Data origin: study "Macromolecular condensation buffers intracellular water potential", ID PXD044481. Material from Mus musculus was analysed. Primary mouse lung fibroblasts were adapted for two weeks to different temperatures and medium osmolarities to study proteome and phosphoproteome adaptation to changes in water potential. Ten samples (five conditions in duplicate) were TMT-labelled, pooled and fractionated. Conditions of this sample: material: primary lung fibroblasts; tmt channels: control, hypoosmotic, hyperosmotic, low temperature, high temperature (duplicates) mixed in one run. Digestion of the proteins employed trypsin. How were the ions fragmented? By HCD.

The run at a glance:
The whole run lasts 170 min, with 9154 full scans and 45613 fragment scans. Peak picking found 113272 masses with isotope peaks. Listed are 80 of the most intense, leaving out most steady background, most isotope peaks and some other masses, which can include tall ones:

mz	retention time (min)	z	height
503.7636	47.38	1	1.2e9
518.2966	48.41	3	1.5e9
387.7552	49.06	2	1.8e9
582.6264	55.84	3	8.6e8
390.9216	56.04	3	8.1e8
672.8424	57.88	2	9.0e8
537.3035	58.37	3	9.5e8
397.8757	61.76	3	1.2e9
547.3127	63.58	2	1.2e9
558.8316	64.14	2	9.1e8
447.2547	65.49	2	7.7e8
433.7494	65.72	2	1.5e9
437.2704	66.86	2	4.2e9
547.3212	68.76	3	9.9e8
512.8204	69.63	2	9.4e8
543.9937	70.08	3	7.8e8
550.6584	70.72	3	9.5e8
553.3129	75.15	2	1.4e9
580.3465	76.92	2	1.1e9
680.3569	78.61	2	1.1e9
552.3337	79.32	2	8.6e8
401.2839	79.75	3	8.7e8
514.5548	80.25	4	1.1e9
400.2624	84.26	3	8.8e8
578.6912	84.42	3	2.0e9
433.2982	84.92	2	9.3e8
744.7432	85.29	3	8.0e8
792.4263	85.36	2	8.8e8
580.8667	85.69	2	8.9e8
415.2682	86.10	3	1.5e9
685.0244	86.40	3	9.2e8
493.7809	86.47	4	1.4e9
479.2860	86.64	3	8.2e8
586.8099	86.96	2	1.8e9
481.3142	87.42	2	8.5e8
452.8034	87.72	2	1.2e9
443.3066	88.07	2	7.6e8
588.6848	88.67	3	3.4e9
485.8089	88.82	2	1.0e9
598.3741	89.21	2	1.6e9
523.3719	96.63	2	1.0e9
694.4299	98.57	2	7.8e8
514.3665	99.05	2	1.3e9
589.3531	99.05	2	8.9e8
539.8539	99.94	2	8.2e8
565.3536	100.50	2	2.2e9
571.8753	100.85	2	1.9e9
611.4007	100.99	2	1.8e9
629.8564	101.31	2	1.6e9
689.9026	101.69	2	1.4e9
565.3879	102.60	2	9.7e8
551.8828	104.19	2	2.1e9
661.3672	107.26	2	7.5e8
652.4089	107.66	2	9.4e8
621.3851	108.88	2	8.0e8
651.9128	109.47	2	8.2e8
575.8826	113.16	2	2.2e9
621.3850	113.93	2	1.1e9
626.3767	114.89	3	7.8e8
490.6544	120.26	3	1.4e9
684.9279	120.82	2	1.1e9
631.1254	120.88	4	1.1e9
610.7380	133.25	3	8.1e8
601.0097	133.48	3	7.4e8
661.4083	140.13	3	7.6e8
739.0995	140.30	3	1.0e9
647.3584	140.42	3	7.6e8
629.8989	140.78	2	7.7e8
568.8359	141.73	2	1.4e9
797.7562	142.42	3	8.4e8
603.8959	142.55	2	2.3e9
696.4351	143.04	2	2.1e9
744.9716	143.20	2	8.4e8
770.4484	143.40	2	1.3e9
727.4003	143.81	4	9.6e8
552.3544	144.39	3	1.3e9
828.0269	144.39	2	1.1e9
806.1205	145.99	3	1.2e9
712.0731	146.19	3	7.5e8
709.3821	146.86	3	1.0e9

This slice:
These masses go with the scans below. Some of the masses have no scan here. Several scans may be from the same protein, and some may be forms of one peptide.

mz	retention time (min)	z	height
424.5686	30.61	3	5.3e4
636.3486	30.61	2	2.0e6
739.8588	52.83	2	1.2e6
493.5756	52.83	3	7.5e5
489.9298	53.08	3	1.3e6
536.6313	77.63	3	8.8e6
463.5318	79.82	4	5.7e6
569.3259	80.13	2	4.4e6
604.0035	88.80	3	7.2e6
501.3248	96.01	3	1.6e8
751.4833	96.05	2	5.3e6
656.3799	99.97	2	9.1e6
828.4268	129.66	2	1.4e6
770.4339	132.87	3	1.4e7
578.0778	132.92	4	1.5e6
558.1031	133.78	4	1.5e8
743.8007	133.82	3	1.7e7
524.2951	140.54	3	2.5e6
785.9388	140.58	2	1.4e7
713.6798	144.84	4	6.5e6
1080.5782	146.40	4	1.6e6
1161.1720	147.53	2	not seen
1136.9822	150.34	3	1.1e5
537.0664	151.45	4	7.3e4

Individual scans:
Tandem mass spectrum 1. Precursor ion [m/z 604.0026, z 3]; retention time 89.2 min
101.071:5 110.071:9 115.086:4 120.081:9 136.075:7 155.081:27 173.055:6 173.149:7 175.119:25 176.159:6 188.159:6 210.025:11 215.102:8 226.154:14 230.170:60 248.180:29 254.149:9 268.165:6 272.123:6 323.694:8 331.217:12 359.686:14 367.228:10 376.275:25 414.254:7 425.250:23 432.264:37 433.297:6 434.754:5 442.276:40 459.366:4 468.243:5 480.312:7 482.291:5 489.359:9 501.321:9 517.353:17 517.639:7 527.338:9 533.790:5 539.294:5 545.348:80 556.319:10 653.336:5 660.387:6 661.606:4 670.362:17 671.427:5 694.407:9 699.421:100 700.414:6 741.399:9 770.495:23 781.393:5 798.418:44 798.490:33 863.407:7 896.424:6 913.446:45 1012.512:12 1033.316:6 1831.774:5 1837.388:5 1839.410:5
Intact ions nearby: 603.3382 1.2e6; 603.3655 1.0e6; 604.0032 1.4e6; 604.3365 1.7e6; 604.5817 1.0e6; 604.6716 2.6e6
Shortlist: {"[+229.1629]-TTLPGVVDGANNPGIR": "very high"}
Protein: Acid sphingomyelinase-like phosphodiesterase 3b (Smpdl3b, P58242)
Peak assignments: 175.119 y(1), 442.276 y(4), 556.319 y(5), 670.362 y(6), 741.399 y(7), 798.418 y(8), 913.446 y(9), 1012.512 y(10), 331.217 b(1), 432.264 b(2), 545.348 b(3), 699.421 b(5), 798.490 b(6), 425.250 y(4)-NH3, 539.294 y(5)-NH3, 653.336 y(6)-NH3, 781.393 y(8)-NH3, 896.424 y(9)-NH3, 414.254 b(2)-H2O, 527.338 b(3)-H2O, 517.353 a(3), 671.427 a(5), 770.495 a(6), 155.081 int(PG), 173.055 int(DG), 215.102 int(VD), 254.149 int(PGV), 268.165 int(LPG), 272.123 int(VDG), 468.243 int(PGVVD), 230.170 tag ion

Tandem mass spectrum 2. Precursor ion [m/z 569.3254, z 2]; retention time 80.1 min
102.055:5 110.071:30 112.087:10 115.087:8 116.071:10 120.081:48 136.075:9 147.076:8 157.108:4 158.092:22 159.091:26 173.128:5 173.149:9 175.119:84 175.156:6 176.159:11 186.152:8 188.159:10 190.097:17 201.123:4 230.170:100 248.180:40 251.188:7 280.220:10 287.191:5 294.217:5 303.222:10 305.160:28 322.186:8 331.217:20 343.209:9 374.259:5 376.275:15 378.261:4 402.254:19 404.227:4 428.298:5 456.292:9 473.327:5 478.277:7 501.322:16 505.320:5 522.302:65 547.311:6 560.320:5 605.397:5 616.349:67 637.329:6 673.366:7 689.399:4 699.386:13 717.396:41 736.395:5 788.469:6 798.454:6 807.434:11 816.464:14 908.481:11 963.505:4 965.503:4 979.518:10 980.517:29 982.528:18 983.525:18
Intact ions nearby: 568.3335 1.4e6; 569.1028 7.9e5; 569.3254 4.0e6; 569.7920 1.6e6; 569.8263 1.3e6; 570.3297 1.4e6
Shortlist: {"[+229.1629]-TAVDTVFR": "very high"}
Protein: Kelch-like protein 9 (Klhl9, Q6ZPT1) (or a close relative)
Peak assignments: 175.119 y(1), 322.186 y(2), 522.302 y(4), 637.329 y(5), 736.395 y(6), 807.434 y(7), 331.217 b(1), 402.254 b(2), 501.322 b(3), 616.349 b(4), 717.396 b(5), 816.464 b(6), 157.108 y(1)-H2O, 158.092 y(1)-NH3, 305.160 y(2)-NH3, 699.386 b(5)-H2O, 798.454 b(6)-H2O, 303.222 a(1), 374.259 a(2), 473.327 a(3), 689.399 a(5), 788.469 a(6), 560.320 p-H2O++, 173.128 int(TV-CO), 201.123 int(TV), 112.087 immonium R-NH3, 120.081 immonium F, 230.170 tag ion

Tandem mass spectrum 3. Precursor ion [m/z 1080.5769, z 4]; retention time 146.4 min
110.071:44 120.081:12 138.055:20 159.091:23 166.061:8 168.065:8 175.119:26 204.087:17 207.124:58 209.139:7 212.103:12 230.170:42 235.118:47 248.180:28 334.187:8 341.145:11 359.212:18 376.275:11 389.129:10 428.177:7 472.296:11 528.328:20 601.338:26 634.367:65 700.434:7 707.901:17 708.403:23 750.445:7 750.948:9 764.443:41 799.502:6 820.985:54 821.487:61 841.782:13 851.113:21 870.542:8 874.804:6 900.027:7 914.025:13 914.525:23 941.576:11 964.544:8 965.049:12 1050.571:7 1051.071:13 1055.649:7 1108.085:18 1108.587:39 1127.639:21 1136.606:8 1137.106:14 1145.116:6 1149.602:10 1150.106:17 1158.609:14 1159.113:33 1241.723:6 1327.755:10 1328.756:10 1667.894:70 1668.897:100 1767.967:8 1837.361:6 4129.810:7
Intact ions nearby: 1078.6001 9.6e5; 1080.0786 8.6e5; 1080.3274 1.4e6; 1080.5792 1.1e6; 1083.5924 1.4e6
Shortlist: {"[+229.1629]-EIEPK[+229.1629]PDFILWTGDDTPHVPNESLGEAAVLAIVER with an M+3 precursor": "high"}
Protein: Acid sphingomyelinase-like phosphodiesterase 3b (Smpdl3b, P58242)
Peak assignments: 175.119 y(1), 700.434 y(6), 799.502 y(7), 870.542 y(8), 941.576 y(9), 1127.639 y(11), 1327.755 y(13), 1667.894 y(16), 359.212 b(1), 472.296 b(2), 601.338 b(3), 1055.649 b(5), 528.328 b(5)++, 634.367 b(7)++, 707.901 b(8)++, 764.443 b(9)++, 820.985 b(10)++, 914.025 b(11)++, 964.544 b(12)++, 1050.571 b(14)++, 1108.085 b(15)++, 1158.609 b(16)++, 1150.106 b(16)-NH3++, 207.124 int(PH-CO), 212.103 int(PN), 235.118 int(PH), 334.187 int(PHV), 341.145 int(PNE), 389.129 int(TGDD), 428.177 int(PNES), 110.071 immonium H, 120.081 immonium F, 159.091 immonium W, 230.170 tag ion, 708.403 b(8)++ isotope, 821.487 b(10)++ isotope, 914.525 b(11)++ isotope, 965.049 b(12)++ isotope, 1051.071 b(14)++ isotope, 1108.587 b(15)++ isotope, 1159.113 b(16)++ isotope, 1328.756 y(13) isotope, 1668.897 y(16) isotope

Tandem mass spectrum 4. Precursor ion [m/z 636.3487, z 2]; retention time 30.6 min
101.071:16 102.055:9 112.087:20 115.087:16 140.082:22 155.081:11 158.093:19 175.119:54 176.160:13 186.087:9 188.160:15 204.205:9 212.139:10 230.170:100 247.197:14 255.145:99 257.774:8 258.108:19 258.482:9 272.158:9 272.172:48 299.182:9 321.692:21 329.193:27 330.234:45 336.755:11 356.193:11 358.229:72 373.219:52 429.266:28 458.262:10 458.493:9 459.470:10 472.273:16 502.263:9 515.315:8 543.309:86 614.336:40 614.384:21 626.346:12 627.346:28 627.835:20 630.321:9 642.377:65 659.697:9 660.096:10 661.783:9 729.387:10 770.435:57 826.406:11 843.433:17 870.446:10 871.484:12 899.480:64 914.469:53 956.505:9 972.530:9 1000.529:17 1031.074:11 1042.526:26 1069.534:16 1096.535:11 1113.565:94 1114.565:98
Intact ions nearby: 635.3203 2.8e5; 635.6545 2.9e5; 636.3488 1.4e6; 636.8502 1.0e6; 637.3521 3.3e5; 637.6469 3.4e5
Shortlist: {"[+229.1629]-QANVQETPR": "very high"}
Protein: Acid sphingomyelinase-like phosphodiesterase 3b (Smpdl3b, P58242)
Peak assignments: 175.119 y(1), 272.172 y(2), 373.219 y(3), 502.263 y(4), 630.321 y(5), 729.387 y(6), 843.433 y(7), 914.469 y(8), 358.229 b(1), 429.266 b(2), 543.309 b(3), 642.377 b(4), 770.435 b(5), 899.480 b(6), 1000.529 b(7), 158.093 y(1)-NH3, 255.145 y(2)-NH3, 356.193 y(3)-NH3, 826.406 y(7)-NH3, 330.234 a(1), 515.315 a(3), 614.384 a(4), 871.484 a(6), 972.530 a(7), 627.346 p-H2O++, 627.835 p-NH3++, 186.087 int(AN), 258.108 int(QE), 101.071 immonium Q, 102.055 immonium E, 112.087 immonium R-NH3, 230.170 tag ion

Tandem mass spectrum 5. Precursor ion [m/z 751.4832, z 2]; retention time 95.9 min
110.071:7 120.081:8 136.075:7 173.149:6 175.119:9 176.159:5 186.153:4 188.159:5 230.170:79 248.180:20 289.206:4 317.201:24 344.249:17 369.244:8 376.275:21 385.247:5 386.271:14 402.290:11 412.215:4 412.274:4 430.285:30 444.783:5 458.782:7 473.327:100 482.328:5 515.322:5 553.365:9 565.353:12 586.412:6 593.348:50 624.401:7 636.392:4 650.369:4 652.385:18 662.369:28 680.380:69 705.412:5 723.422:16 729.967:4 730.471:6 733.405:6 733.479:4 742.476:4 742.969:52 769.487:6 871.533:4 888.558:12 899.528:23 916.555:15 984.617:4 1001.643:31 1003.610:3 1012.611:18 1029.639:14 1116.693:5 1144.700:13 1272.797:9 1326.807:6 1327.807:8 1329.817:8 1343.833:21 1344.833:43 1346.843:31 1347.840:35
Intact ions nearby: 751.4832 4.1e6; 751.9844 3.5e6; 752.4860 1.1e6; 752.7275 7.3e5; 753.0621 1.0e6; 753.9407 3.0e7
Shortlist: {"[+229.1629]-RLAAQFIPK[+229.1629]": "very high"}
Protein: Apoptosis inhibitor 5 (Api5, O35841)
Peak assignments: 376.275 y(1), 473.327 y(2), 586.412 y(3), 733.479 y(4), 1003.610 y(7), 1116.693 y(8), 386.271 b(1), 769.487 b(5), 385.247 b(5)++, 916.555 b(6), 458.782 b(6)++, 1029.639 b(7), 515.322 b(7)++, 482.328 b(2)-NH3, 553.365 b(3)-NH3, 624.401 b(4)-NH3, 899.528 b(6)-NH3, 1012.611 b(7)-NH3, 888.558 a(6), 1001.643 a(7), 742.476 p-H2O++, 742.969 p-NH3++, 120.081 immonium F, 230.170 tag ion

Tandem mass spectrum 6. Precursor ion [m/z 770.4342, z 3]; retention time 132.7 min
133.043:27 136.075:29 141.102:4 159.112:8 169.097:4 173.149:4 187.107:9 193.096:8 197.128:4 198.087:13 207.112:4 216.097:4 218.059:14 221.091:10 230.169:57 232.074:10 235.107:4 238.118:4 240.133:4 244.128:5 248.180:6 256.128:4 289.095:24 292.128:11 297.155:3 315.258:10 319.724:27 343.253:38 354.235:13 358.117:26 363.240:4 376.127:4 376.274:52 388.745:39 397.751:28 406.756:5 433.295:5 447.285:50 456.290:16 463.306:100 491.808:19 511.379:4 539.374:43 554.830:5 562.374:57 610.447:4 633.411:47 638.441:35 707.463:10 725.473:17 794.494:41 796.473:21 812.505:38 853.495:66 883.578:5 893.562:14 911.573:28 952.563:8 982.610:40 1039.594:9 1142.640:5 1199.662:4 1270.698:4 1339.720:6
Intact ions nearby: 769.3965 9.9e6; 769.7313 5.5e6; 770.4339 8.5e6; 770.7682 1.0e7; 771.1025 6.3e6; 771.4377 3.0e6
Shortlist: {"[+229.1629]-LPVVSSVAC[+57.0215]GASVGYAVSK[+229.1629]": "very high"}
Protein: Regulator of chromosome condensation (Rcc1, Q8VE37)
Peak assignments: 376.274 y(1), 463.306 y(2), 562.374 y(3), 633.411 y(4), 796.473 y(5), 853.495 y(6), 952.563 y(7), 1039.594 y(8), 343.253 b(1), 539.374 b(3), 638.441 b(4), 725.473 b(5), 812.505 b(6), 911.573 b(7), 982.610 b(8), 1142.640 b(9), 1199.662 b(10), 1270.698 b(11), 707.463 b(5)-H2O, 794.494 b(6)-H2O, 893.562 b(7)-H2O, 1339.720 b(12)-H2O, 315.258 a(1), 511.379 a(3), 610.447 a(4), 883.578 a(7), 159.112 int(VS-CO), 169.097 int(VS-H2O), 187.107 int(VS), 193.096 int(GY-CO), 197.128 int(PV), 198.087 int(GAS-H2O), 207.112 int(YA-CO), 216.097 int(GAS), 218.059 int(C[+57.0215]G), 221.091 int(GY), 232.074 int(AC[+57.0215]), 235.107 int(YA), 244.128 int(SVG), 289.095 int(AC[+57.0215]G), 292.128 int(GYA), 376.127 int(C[+57.0215]GAS), 133.043 immonium C(cam), 136.075 immonium Y, 230.169 tag ion

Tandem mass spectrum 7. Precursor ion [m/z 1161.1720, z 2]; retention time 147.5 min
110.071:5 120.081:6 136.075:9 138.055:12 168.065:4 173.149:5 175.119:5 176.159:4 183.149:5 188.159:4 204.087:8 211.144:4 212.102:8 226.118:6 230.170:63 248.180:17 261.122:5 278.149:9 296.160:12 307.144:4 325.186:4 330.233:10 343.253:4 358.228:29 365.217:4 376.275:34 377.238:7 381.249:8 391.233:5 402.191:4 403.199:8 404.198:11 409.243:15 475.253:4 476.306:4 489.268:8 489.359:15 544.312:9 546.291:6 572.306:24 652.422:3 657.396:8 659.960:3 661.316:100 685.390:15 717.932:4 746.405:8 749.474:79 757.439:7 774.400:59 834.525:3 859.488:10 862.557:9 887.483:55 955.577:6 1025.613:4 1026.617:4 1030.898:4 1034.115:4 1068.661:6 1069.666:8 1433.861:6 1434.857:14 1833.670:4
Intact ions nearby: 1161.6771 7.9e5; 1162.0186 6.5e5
Shortlist: {"[+229.1629]-QMGDLLPPTIYIPYLK[+229.1629] with an M+1 precursor": "very high"}
Protein: Nucleoporin 205 (Nup205, B9EJ54)
Peak assignments: 376.275 y(1), 489.359 y(2), 652.422 y(3), 749.474 y(4), 862.557 y(5), 1025.613 y(6), 1433.861 y(10), 358.228 b(1), 489.268 b(2), 546.291 b(3), 661.316 b(4), 774.400 b(5), 887.483 b(6), 330.233 a(1), 746.405 a(5), 859.488 a(6), 183.149 int(LP-CO), 211.144 int(LP), 261.122 int(PY), 278.149 int(PPT-H2O), 296.160 int(PPT), 409.243 int(LPPT), 475.253 int(PTIY), 572.306 int(PPTIY), 685.390 int(PPTIYI), 136.075 immonium Y, 230.170 tag ion, 1026.617 y(6) isotope, 1434.857 y(10) isotope

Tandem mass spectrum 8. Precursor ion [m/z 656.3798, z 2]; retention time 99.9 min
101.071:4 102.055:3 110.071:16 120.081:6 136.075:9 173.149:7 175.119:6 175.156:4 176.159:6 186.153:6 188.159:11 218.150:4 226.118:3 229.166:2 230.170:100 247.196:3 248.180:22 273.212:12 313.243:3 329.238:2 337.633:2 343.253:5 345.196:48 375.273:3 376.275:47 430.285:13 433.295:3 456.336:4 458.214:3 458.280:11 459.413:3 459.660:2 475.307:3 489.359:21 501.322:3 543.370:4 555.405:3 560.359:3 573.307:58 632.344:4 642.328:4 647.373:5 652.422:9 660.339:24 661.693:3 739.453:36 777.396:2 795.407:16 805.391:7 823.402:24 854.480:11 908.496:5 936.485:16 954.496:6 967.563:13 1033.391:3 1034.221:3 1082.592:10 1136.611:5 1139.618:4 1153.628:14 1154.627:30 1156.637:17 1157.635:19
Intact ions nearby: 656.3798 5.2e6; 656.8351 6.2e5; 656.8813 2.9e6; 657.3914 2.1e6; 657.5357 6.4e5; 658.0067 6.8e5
Shortlist: {"[+229.1629]-DLDSYLK[+229.1629]": "very high"}
Protein: CCR4-NOT transcription complex subunit 1 (Cnot1, Q6ZQ08)
Peak assignments: 376.275 y(1), 489.359 y(2), 652.422 y(3), 739.453 y(4), 854.480 y(5), 967.563 y(6), 345.196 b(1), 458.280 b(2), 573.307 b(3), 660.339 b(4), 823.402 b(5), 936.485 b(6), 642.328 b(4)-H2O, 805.391 b(5)-H2O, 430.285 a(2), 632.344 a(4), 795.407 a(5), 908.496 a(6), 647.373 p-H2O++, 136.075 immonium Y, 230.170 tag ion

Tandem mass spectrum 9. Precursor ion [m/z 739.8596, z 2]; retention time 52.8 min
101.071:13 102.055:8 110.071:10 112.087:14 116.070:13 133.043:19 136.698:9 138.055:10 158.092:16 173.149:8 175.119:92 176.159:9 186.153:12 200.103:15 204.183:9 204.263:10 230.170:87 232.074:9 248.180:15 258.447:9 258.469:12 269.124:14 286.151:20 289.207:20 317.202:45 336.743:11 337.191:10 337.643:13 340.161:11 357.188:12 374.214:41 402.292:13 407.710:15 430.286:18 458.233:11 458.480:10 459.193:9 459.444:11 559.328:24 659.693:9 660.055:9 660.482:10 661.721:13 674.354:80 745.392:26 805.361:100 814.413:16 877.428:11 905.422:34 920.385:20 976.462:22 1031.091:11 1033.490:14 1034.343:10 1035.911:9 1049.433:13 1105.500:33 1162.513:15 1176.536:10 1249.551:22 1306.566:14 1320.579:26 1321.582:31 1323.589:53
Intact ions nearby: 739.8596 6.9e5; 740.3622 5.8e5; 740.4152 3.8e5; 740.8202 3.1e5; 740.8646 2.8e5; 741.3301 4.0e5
Shortlist: {"[+229.1629]-SLEDAC[+57.0215]AEAQR": "very high"}
Protein: Structural maintenance of chromosomes protein 2 (Smc2, Q8CG48)
Peak assignments: 175.119 y(1), 374.214 y(3), 805.361 y(7), 920.385 y(8), 1049.433 y(9), 1162.513 y(10), 317.202 b(1), 430.286 b(2), 559.328 b(3), 674.354 b(4), 745.392 b(5), 905.422 b(6), 976.462 b(7), 1105.500 b(8), 1176.536 b(9), 158.092 y(1)-NH3, 286.151 y(2)-NH3, 357.188 y(3)-NH3, 289.207 a(1), 402.292 a(2), 877.428 a(6), 200.103 int(AQ), 232.074 int(AC[+57.0215]), 101.071 immonium Q, 102.055 immonium E, 112.087 immonium R-NH3, 133.043 immonium C(cam), 230.170 tag ion

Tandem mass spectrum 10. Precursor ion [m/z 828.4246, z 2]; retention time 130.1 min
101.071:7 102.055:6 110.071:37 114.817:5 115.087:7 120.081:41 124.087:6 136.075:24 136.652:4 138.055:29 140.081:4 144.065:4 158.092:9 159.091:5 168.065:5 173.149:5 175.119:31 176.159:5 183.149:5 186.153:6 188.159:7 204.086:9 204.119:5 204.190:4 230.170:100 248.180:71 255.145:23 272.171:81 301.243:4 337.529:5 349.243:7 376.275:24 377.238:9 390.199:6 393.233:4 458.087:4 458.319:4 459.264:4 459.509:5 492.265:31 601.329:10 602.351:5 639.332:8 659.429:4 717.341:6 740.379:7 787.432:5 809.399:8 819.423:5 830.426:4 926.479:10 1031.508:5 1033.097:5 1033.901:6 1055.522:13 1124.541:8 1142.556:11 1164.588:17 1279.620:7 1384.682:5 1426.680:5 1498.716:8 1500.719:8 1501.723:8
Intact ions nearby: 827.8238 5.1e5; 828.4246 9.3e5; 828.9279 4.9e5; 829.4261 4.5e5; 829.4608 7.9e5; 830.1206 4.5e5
Shortlist: {"[+229.1629]-FDFTSVESIEPR": "very high"}
Protein: Adhesion G protein-coupled receptor E5 (Adgre5, Q9Z0M6)
Peak assignments: 175.119 y(1), 272.171 y(2), 601.329 y(5), 1164.588 y(10), 1279.620 y(11), 377.238 b(1), 492.265 b(2), 639.332 b(3), 740.379 b(4), 926.479 b(6), 1055.522 b(7), 1142.556 b(8), 1384.682 b(10), 158.092 y(1)-NH3, 255.145 y(2)-NH3, 809.399 b(5)-H2O, 1124.541 b(8)-H2O, 349.243 a(1), 819.423 p-H2O++, 102.055 immonium E, 120.081 immonium F, 230.170 tag ion

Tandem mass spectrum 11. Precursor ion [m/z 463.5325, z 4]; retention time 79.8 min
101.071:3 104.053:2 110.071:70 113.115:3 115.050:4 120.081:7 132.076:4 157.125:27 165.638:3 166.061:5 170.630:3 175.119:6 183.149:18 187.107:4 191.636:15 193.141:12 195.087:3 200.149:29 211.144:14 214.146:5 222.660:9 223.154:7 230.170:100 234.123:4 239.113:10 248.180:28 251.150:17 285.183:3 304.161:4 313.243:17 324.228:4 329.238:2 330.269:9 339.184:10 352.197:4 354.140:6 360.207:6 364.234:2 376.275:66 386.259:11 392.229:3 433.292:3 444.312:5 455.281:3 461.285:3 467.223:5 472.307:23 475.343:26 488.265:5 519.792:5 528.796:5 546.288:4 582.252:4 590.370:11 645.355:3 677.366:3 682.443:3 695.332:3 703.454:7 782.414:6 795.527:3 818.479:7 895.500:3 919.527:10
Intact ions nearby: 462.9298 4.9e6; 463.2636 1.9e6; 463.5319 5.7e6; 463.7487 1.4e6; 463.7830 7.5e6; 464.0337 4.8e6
Shortlist: {"NK[+229.1629]PILHTDLDVK[+229.1629]": "very high"}
Protein: CCR4-NOT transcription complex subunit 1 (Cnot1, Q6ZQ08)
Peak assignments: 376.275 y(1), 475.343 y(2), 590.370 y(3), 703.454 y(4), 818.479 y(5), 919.527 y(6), 528.796 y(7)++, 472.307 b(2), 285.183 b(3)++, 682.443 b(4), 795.527 b(5), 519.792 y(7)-H2O++, 455.281 b(2)-NH3, 444.312 a(2), 324.228 int(PIL), 352.197 int(LHT), 354.140 int(HTD), 364.234 int(ILH), 461.285 int(PILH), 467.223 int(LHTD), 110.071 immonium H, 230.170 tag ion

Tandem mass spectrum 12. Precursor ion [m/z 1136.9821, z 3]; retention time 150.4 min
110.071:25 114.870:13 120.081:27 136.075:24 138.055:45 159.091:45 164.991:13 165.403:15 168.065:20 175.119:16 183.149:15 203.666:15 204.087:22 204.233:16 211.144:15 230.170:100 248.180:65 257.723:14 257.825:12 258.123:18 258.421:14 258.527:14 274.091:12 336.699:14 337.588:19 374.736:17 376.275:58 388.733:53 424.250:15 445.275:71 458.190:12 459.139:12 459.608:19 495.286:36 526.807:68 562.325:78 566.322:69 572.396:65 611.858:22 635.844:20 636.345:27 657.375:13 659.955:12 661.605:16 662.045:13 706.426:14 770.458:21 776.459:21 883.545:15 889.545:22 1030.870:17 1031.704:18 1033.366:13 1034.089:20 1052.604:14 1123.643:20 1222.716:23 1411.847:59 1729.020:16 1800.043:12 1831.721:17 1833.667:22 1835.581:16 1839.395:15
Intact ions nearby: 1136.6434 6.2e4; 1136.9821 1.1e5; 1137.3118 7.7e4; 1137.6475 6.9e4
Shortlist: {"[+229.1629]-GHAAPILYAVWAEAGFLPEAELLNLRK[+229.1629] with an M+1 precursor": "high"}
Protein: Transketolase (Tkt, P40142)
Peak assignments: 376.275 y(1), 1411.847 y(10), 706.426 y(10)++, 1729.020 y(13), 1800.043 y(14), 424.250 b(2), 495.286 b(3), 566.322 b(4), 776.459 b(6), 388.733 b(6)++, 889.545 b(7), 445.275 b(7)++, 1052.604 b(8), 526.807 b(8)++, 1123.643 b(9), 562.325 b(9)++, 1222.716 b(10), 611.858 b(10)++, 183.149 int(PI-CO), 211.144 int(PI), 258.123 int(WA), 110.071 immonium H, 120.081 immonium F, 136.075 immonium Y, 159.091 immonium W, 230.170 tag ion

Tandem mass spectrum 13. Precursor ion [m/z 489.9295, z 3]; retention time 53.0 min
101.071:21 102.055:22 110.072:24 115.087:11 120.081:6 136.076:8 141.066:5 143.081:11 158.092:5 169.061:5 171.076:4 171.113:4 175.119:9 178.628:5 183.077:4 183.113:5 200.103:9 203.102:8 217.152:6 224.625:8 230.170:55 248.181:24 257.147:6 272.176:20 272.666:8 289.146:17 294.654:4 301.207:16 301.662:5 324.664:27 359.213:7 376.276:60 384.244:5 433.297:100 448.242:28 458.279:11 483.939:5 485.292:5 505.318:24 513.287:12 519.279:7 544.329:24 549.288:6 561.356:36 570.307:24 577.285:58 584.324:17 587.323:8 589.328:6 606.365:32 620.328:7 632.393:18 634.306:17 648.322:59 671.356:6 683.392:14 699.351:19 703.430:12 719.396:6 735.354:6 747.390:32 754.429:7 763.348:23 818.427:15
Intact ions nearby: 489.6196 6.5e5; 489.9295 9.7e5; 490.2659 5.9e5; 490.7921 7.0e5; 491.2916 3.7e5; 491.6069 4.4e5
Shortlist: {"[+229.1629]-AM[+15.9949]ADEVTEK[+229.1629]": "very high"}
Protein: Caveolin-1 (Cav1, P49817)
Peak assignments: 376.276 y(1), 505.318 y(2), 606.365 y(3), 301.207 b(1), 448.242 b(2), 519.279 b(3), 634.306 b(4), 763.348 b(5), 384.244 b(2)-CH4SO, 570.307 b(4)-CH4SO, 699.351 b(5)-CH4SO, 735.354 a(5), 102.055 immonium E, 230.170 tag ion

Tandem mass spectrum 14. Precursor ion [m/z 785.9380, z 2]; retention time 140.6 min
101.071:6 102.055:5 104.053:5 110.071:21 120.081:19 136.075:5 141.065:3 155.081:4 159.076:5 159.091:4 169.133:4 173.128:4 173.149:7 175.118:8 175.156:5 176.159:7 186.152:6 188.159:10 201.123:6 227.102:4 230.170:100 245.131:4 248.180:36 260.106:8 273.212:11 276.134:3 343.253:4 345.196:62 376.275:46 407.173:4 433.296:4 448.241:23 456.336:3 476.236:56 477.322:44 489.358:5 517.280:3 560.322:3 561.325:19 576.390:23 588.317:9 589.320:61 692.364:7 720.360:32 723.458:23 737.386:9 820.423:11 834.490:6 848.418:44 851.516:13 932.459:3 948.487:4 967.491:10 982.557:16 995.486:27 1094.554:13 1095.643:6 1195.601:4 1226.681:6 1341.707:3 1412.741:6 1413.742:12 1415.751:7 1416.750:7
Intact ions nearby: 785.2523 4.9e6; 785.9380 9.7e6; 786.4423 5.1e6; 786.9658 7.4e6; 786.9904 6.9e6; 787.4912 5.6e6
Shortlist: {"[+229.1629]-DMLMQFVTK[+229.1629]": "very high"}
Protein: Dynamin-1 (Dnm1, P39053)
Peak assignments: 376.275 y(1), 477.322 y(2), 576.390 y(3), 723.458 y(4), 851.516 y(5), 982.557 y(6), 1095.643 y(7), 1226.681 y(8), 345.196 b(1), 476.236 b(2), 589.320 b(3), 720.360 b(4), 848.418 b(5), 995.486 b(6), 1094.554 b(7), 1195.601 b(8), 834.490 y(5)-NH3, 448.241 a(2), 561.325 a(3), 692.364 a(4), 820.423 a(5), 967.491 a(6), 173.128 int(VT-CO), 201.123 int(VT), 245.131 int(ML), 260.106 int(MQ), 276.134 int(QF), 407.173 int(MQF), 101.071 immonium Q, 104.053 immonium M, 120.081 immonium F, 230.170 tag ion

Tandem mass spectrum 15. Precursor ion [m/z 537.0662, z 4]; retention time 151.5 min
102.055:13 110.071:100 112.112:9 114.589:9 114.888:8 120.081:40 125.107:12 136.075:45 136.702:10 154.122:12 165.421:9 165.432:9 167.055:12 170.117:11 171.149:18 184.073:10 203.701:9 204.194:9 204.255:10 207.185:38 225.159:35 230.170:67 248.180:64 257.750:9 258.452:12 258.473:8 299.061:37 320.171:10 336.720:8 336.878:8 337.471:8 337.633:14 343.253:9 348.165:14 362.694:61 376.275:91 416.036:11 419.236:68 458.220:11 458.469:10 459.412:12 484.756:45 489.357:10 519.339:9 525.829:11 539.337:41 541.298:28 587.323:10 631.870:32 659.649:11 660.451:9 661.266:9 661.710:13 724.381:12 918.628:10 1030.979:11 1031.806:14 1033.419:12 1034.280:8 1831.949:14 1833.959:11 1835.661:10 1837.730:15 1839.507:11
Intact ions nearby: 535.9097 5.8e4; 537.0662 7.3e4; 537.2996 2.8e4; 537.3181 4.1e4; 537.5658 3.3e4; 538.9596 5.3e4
Shortlist: {"[+229.1629]-DLEHLMLLIGELYK[+229.1629]": "very high"}
Protein: Nucleoporin 205 (Nup205, B9EJ54)
Peak assignments: 376.275 y(1), 539.337 y(2), 587.323 b(3), 724.381 b(4), 362.694 b(4)++, 419.236 b(5)++, 484.756 b(6)++, 541.298 b(7)++, 102.055 immonium E, 110.071 immonium H, 136.075 immonium Y, 230.170 tag ion

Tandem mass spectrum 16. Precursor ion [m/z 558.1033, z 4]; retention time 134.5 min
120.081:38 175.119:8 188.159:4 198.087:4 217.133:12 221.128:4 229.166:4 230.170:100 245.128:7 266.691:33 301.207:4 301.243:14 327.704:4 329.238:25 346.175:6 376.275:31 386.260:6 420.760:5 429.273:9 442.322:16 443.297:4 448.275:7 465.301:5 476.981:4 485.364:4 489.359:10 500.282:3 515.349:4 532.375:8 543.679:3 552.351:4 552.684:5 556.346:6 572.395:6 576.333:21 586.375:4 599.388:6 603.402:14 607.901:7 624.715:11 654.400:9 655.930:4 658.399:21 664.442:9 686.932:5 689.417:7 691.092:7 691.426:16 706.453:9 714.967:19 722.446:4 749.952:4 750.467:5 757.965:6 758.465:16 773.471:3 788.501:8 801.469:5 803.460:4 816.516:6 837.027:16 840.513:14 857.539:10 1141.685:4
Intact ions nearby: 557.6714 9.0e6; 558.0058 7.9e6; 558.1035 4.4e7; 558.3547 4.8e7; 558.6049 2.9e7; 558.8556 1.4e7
Shortlist: {"[+229.1629]-VLDPFTIK[+229.1629]PLDRK[+229.1629]": "very high"}
Protein: Transketolase (Tkt, P40142)
Peak assignments: 376.275 y(1), 532.375 y(2), 266.691 y(2)++, 857.539 y(5), 429.273 y(5)++, 607.901 y(6)++, 664.442 y(7)++, 443.297 y(7)+++, 714.967 y(8)++, 476.981 y(8)+++, 788.501 y(9)++, 837.027 y(10)++, 329.238 b(1), 442.322 b(2), 654.400 b(4), 801.469 b(5), 686.932 b(8)++, 515.349 y(2)-NH3, 840.513 y(5)-NH3, 420.760 y(5)-NH3++, 599.388 y(6)-NH3++, 655.930 y(7)-NH3++, 706.453 y(8)-NH3++, 301.243 a(1), 773.471 a(5), 217.133 int(PF-CO), 245.128 int(PF), 346.175 int(PFT), 572.395 int(TIK[+229.1629]), 816.516 int(PFTIK[+229.1629]), 120.081 immonium F, 230.170 tag ion

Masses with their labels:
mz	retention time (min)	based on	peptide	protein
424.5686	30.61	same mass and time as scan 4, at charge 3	[+229.1629]-QANVQETPR	Smpdl3b
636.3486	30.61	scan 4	[+229.1629]-QANVQETPR	Smpdl3b
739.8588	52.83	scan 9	[+229.1629]-SLEDAC[+57.0215]AEAQR	Smc2
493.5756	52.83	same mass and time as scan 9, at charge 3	[+229.1629]-SLEDAC[+57.0215]AEAQR	Smc2
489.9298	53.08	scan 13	[+229.1629]-AM[+15.9949]ADEVTEK[+229.1629]	Cav1
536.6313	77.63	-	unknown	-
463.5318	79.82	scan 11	NK[+229.1629]PILHTDLDVK[+229.1629]	Cnot1
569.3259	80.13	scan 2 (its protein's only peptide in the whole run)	[+229.1629]-TAVDTVFR	Klhl9 (or a close relative) (rests on one peptide)
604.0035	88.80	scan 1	[+229.1629]-TTLPGVVDGANNPGIR	Smpdl3b
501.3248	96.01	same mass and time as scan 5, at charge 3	[+229.1629]-RLAAQFIPK[+229.1629]	Api5
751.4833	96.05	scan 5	[+229.1629]-RLAAQFIPK[+229.1629]	Api5
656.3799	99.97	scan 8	[+229.1629]-DLDSYLK[+229.1629]	Cnot1
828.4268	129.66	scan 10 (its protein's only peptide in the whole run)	[+229.1629]-FDFTSVESIEPR	Adgre5 (rests on one peptide)
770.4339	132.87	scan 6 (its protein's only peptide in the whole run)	[+229.1629]-LPVVSSVAC[+57.0215]GASVGYAVSK[+229.1629]	Rcc1 (rests on one peptide)
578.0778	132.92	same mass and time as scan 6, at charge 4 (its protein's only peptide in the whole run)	[+229.1629]-LPVVSSVAC[+57.0215]GASVGYAVSK[+229.1629]	Rcc1 (rests on one peptide)
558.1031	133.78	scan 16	[+229.1629]-VLDPFTIK[+229.1629]PLDRK[+229.1629]	Tkt
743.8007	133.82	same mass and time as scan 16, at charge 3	[+229.1629]-VLDPFTIK[+229.1629]PLDRK[+229.1629]	Tkt
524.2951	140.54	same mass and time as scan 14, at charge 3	[+229.1629]-DMLMQFVTK[+229.1629]	Dnm1
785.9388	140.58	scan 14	[+229.1629]-DMLMQFVTK[+229.1629]	Dnm1
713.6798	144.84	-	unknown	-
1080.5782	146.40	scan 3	[+229.1629]-EIEPK[+229.1629]PDFILWTGDDTPHVPNESLGEAAVLAIVER with an M+3 precursor	Smpdl3b
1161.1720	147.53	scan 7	[+229.1629]-QMGDLLPPTIYIPYLK[+229.1629] with an M+1 precursor	Nup205
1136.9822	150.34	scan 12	[+229.1629]-GHAAPILYAVWAEAGFLPEAELLNLRK[+229.1629] with an M+1 precursor	Tkt
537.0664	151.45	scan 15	[+229.1629]-DLEHLMLLIGELYK[+229.1629]	Nup205

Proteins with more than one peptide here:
- Scans 1, 3 and 4: 3 peptides of Acid sphingomyelinase-like phosphodiesterase 3b (Smpdl3b, P58242). These scans cover residues 80-114, 308-323 and 346-354 of its 456 residues.
- Scans 7 and 15: 2 peptides of Nucleoporin 205 (Nup205, B9EJ54). These scans cover residues 438-451 and 500-515 of its 2008 residues.
- Scans 8 and 11: 2 peptides of CCR4-NOT transcription complex subunit 1 (Cnot1, Q6ZQ08). These scans cover residues 1206-1217 and 2178-2184 of its 2375 residues.
- Scans 12 and 16: 2 peptides of Transketolase (Tkt, P40142). These scans cover residues 76-102 and 531-543 of its 623 residues.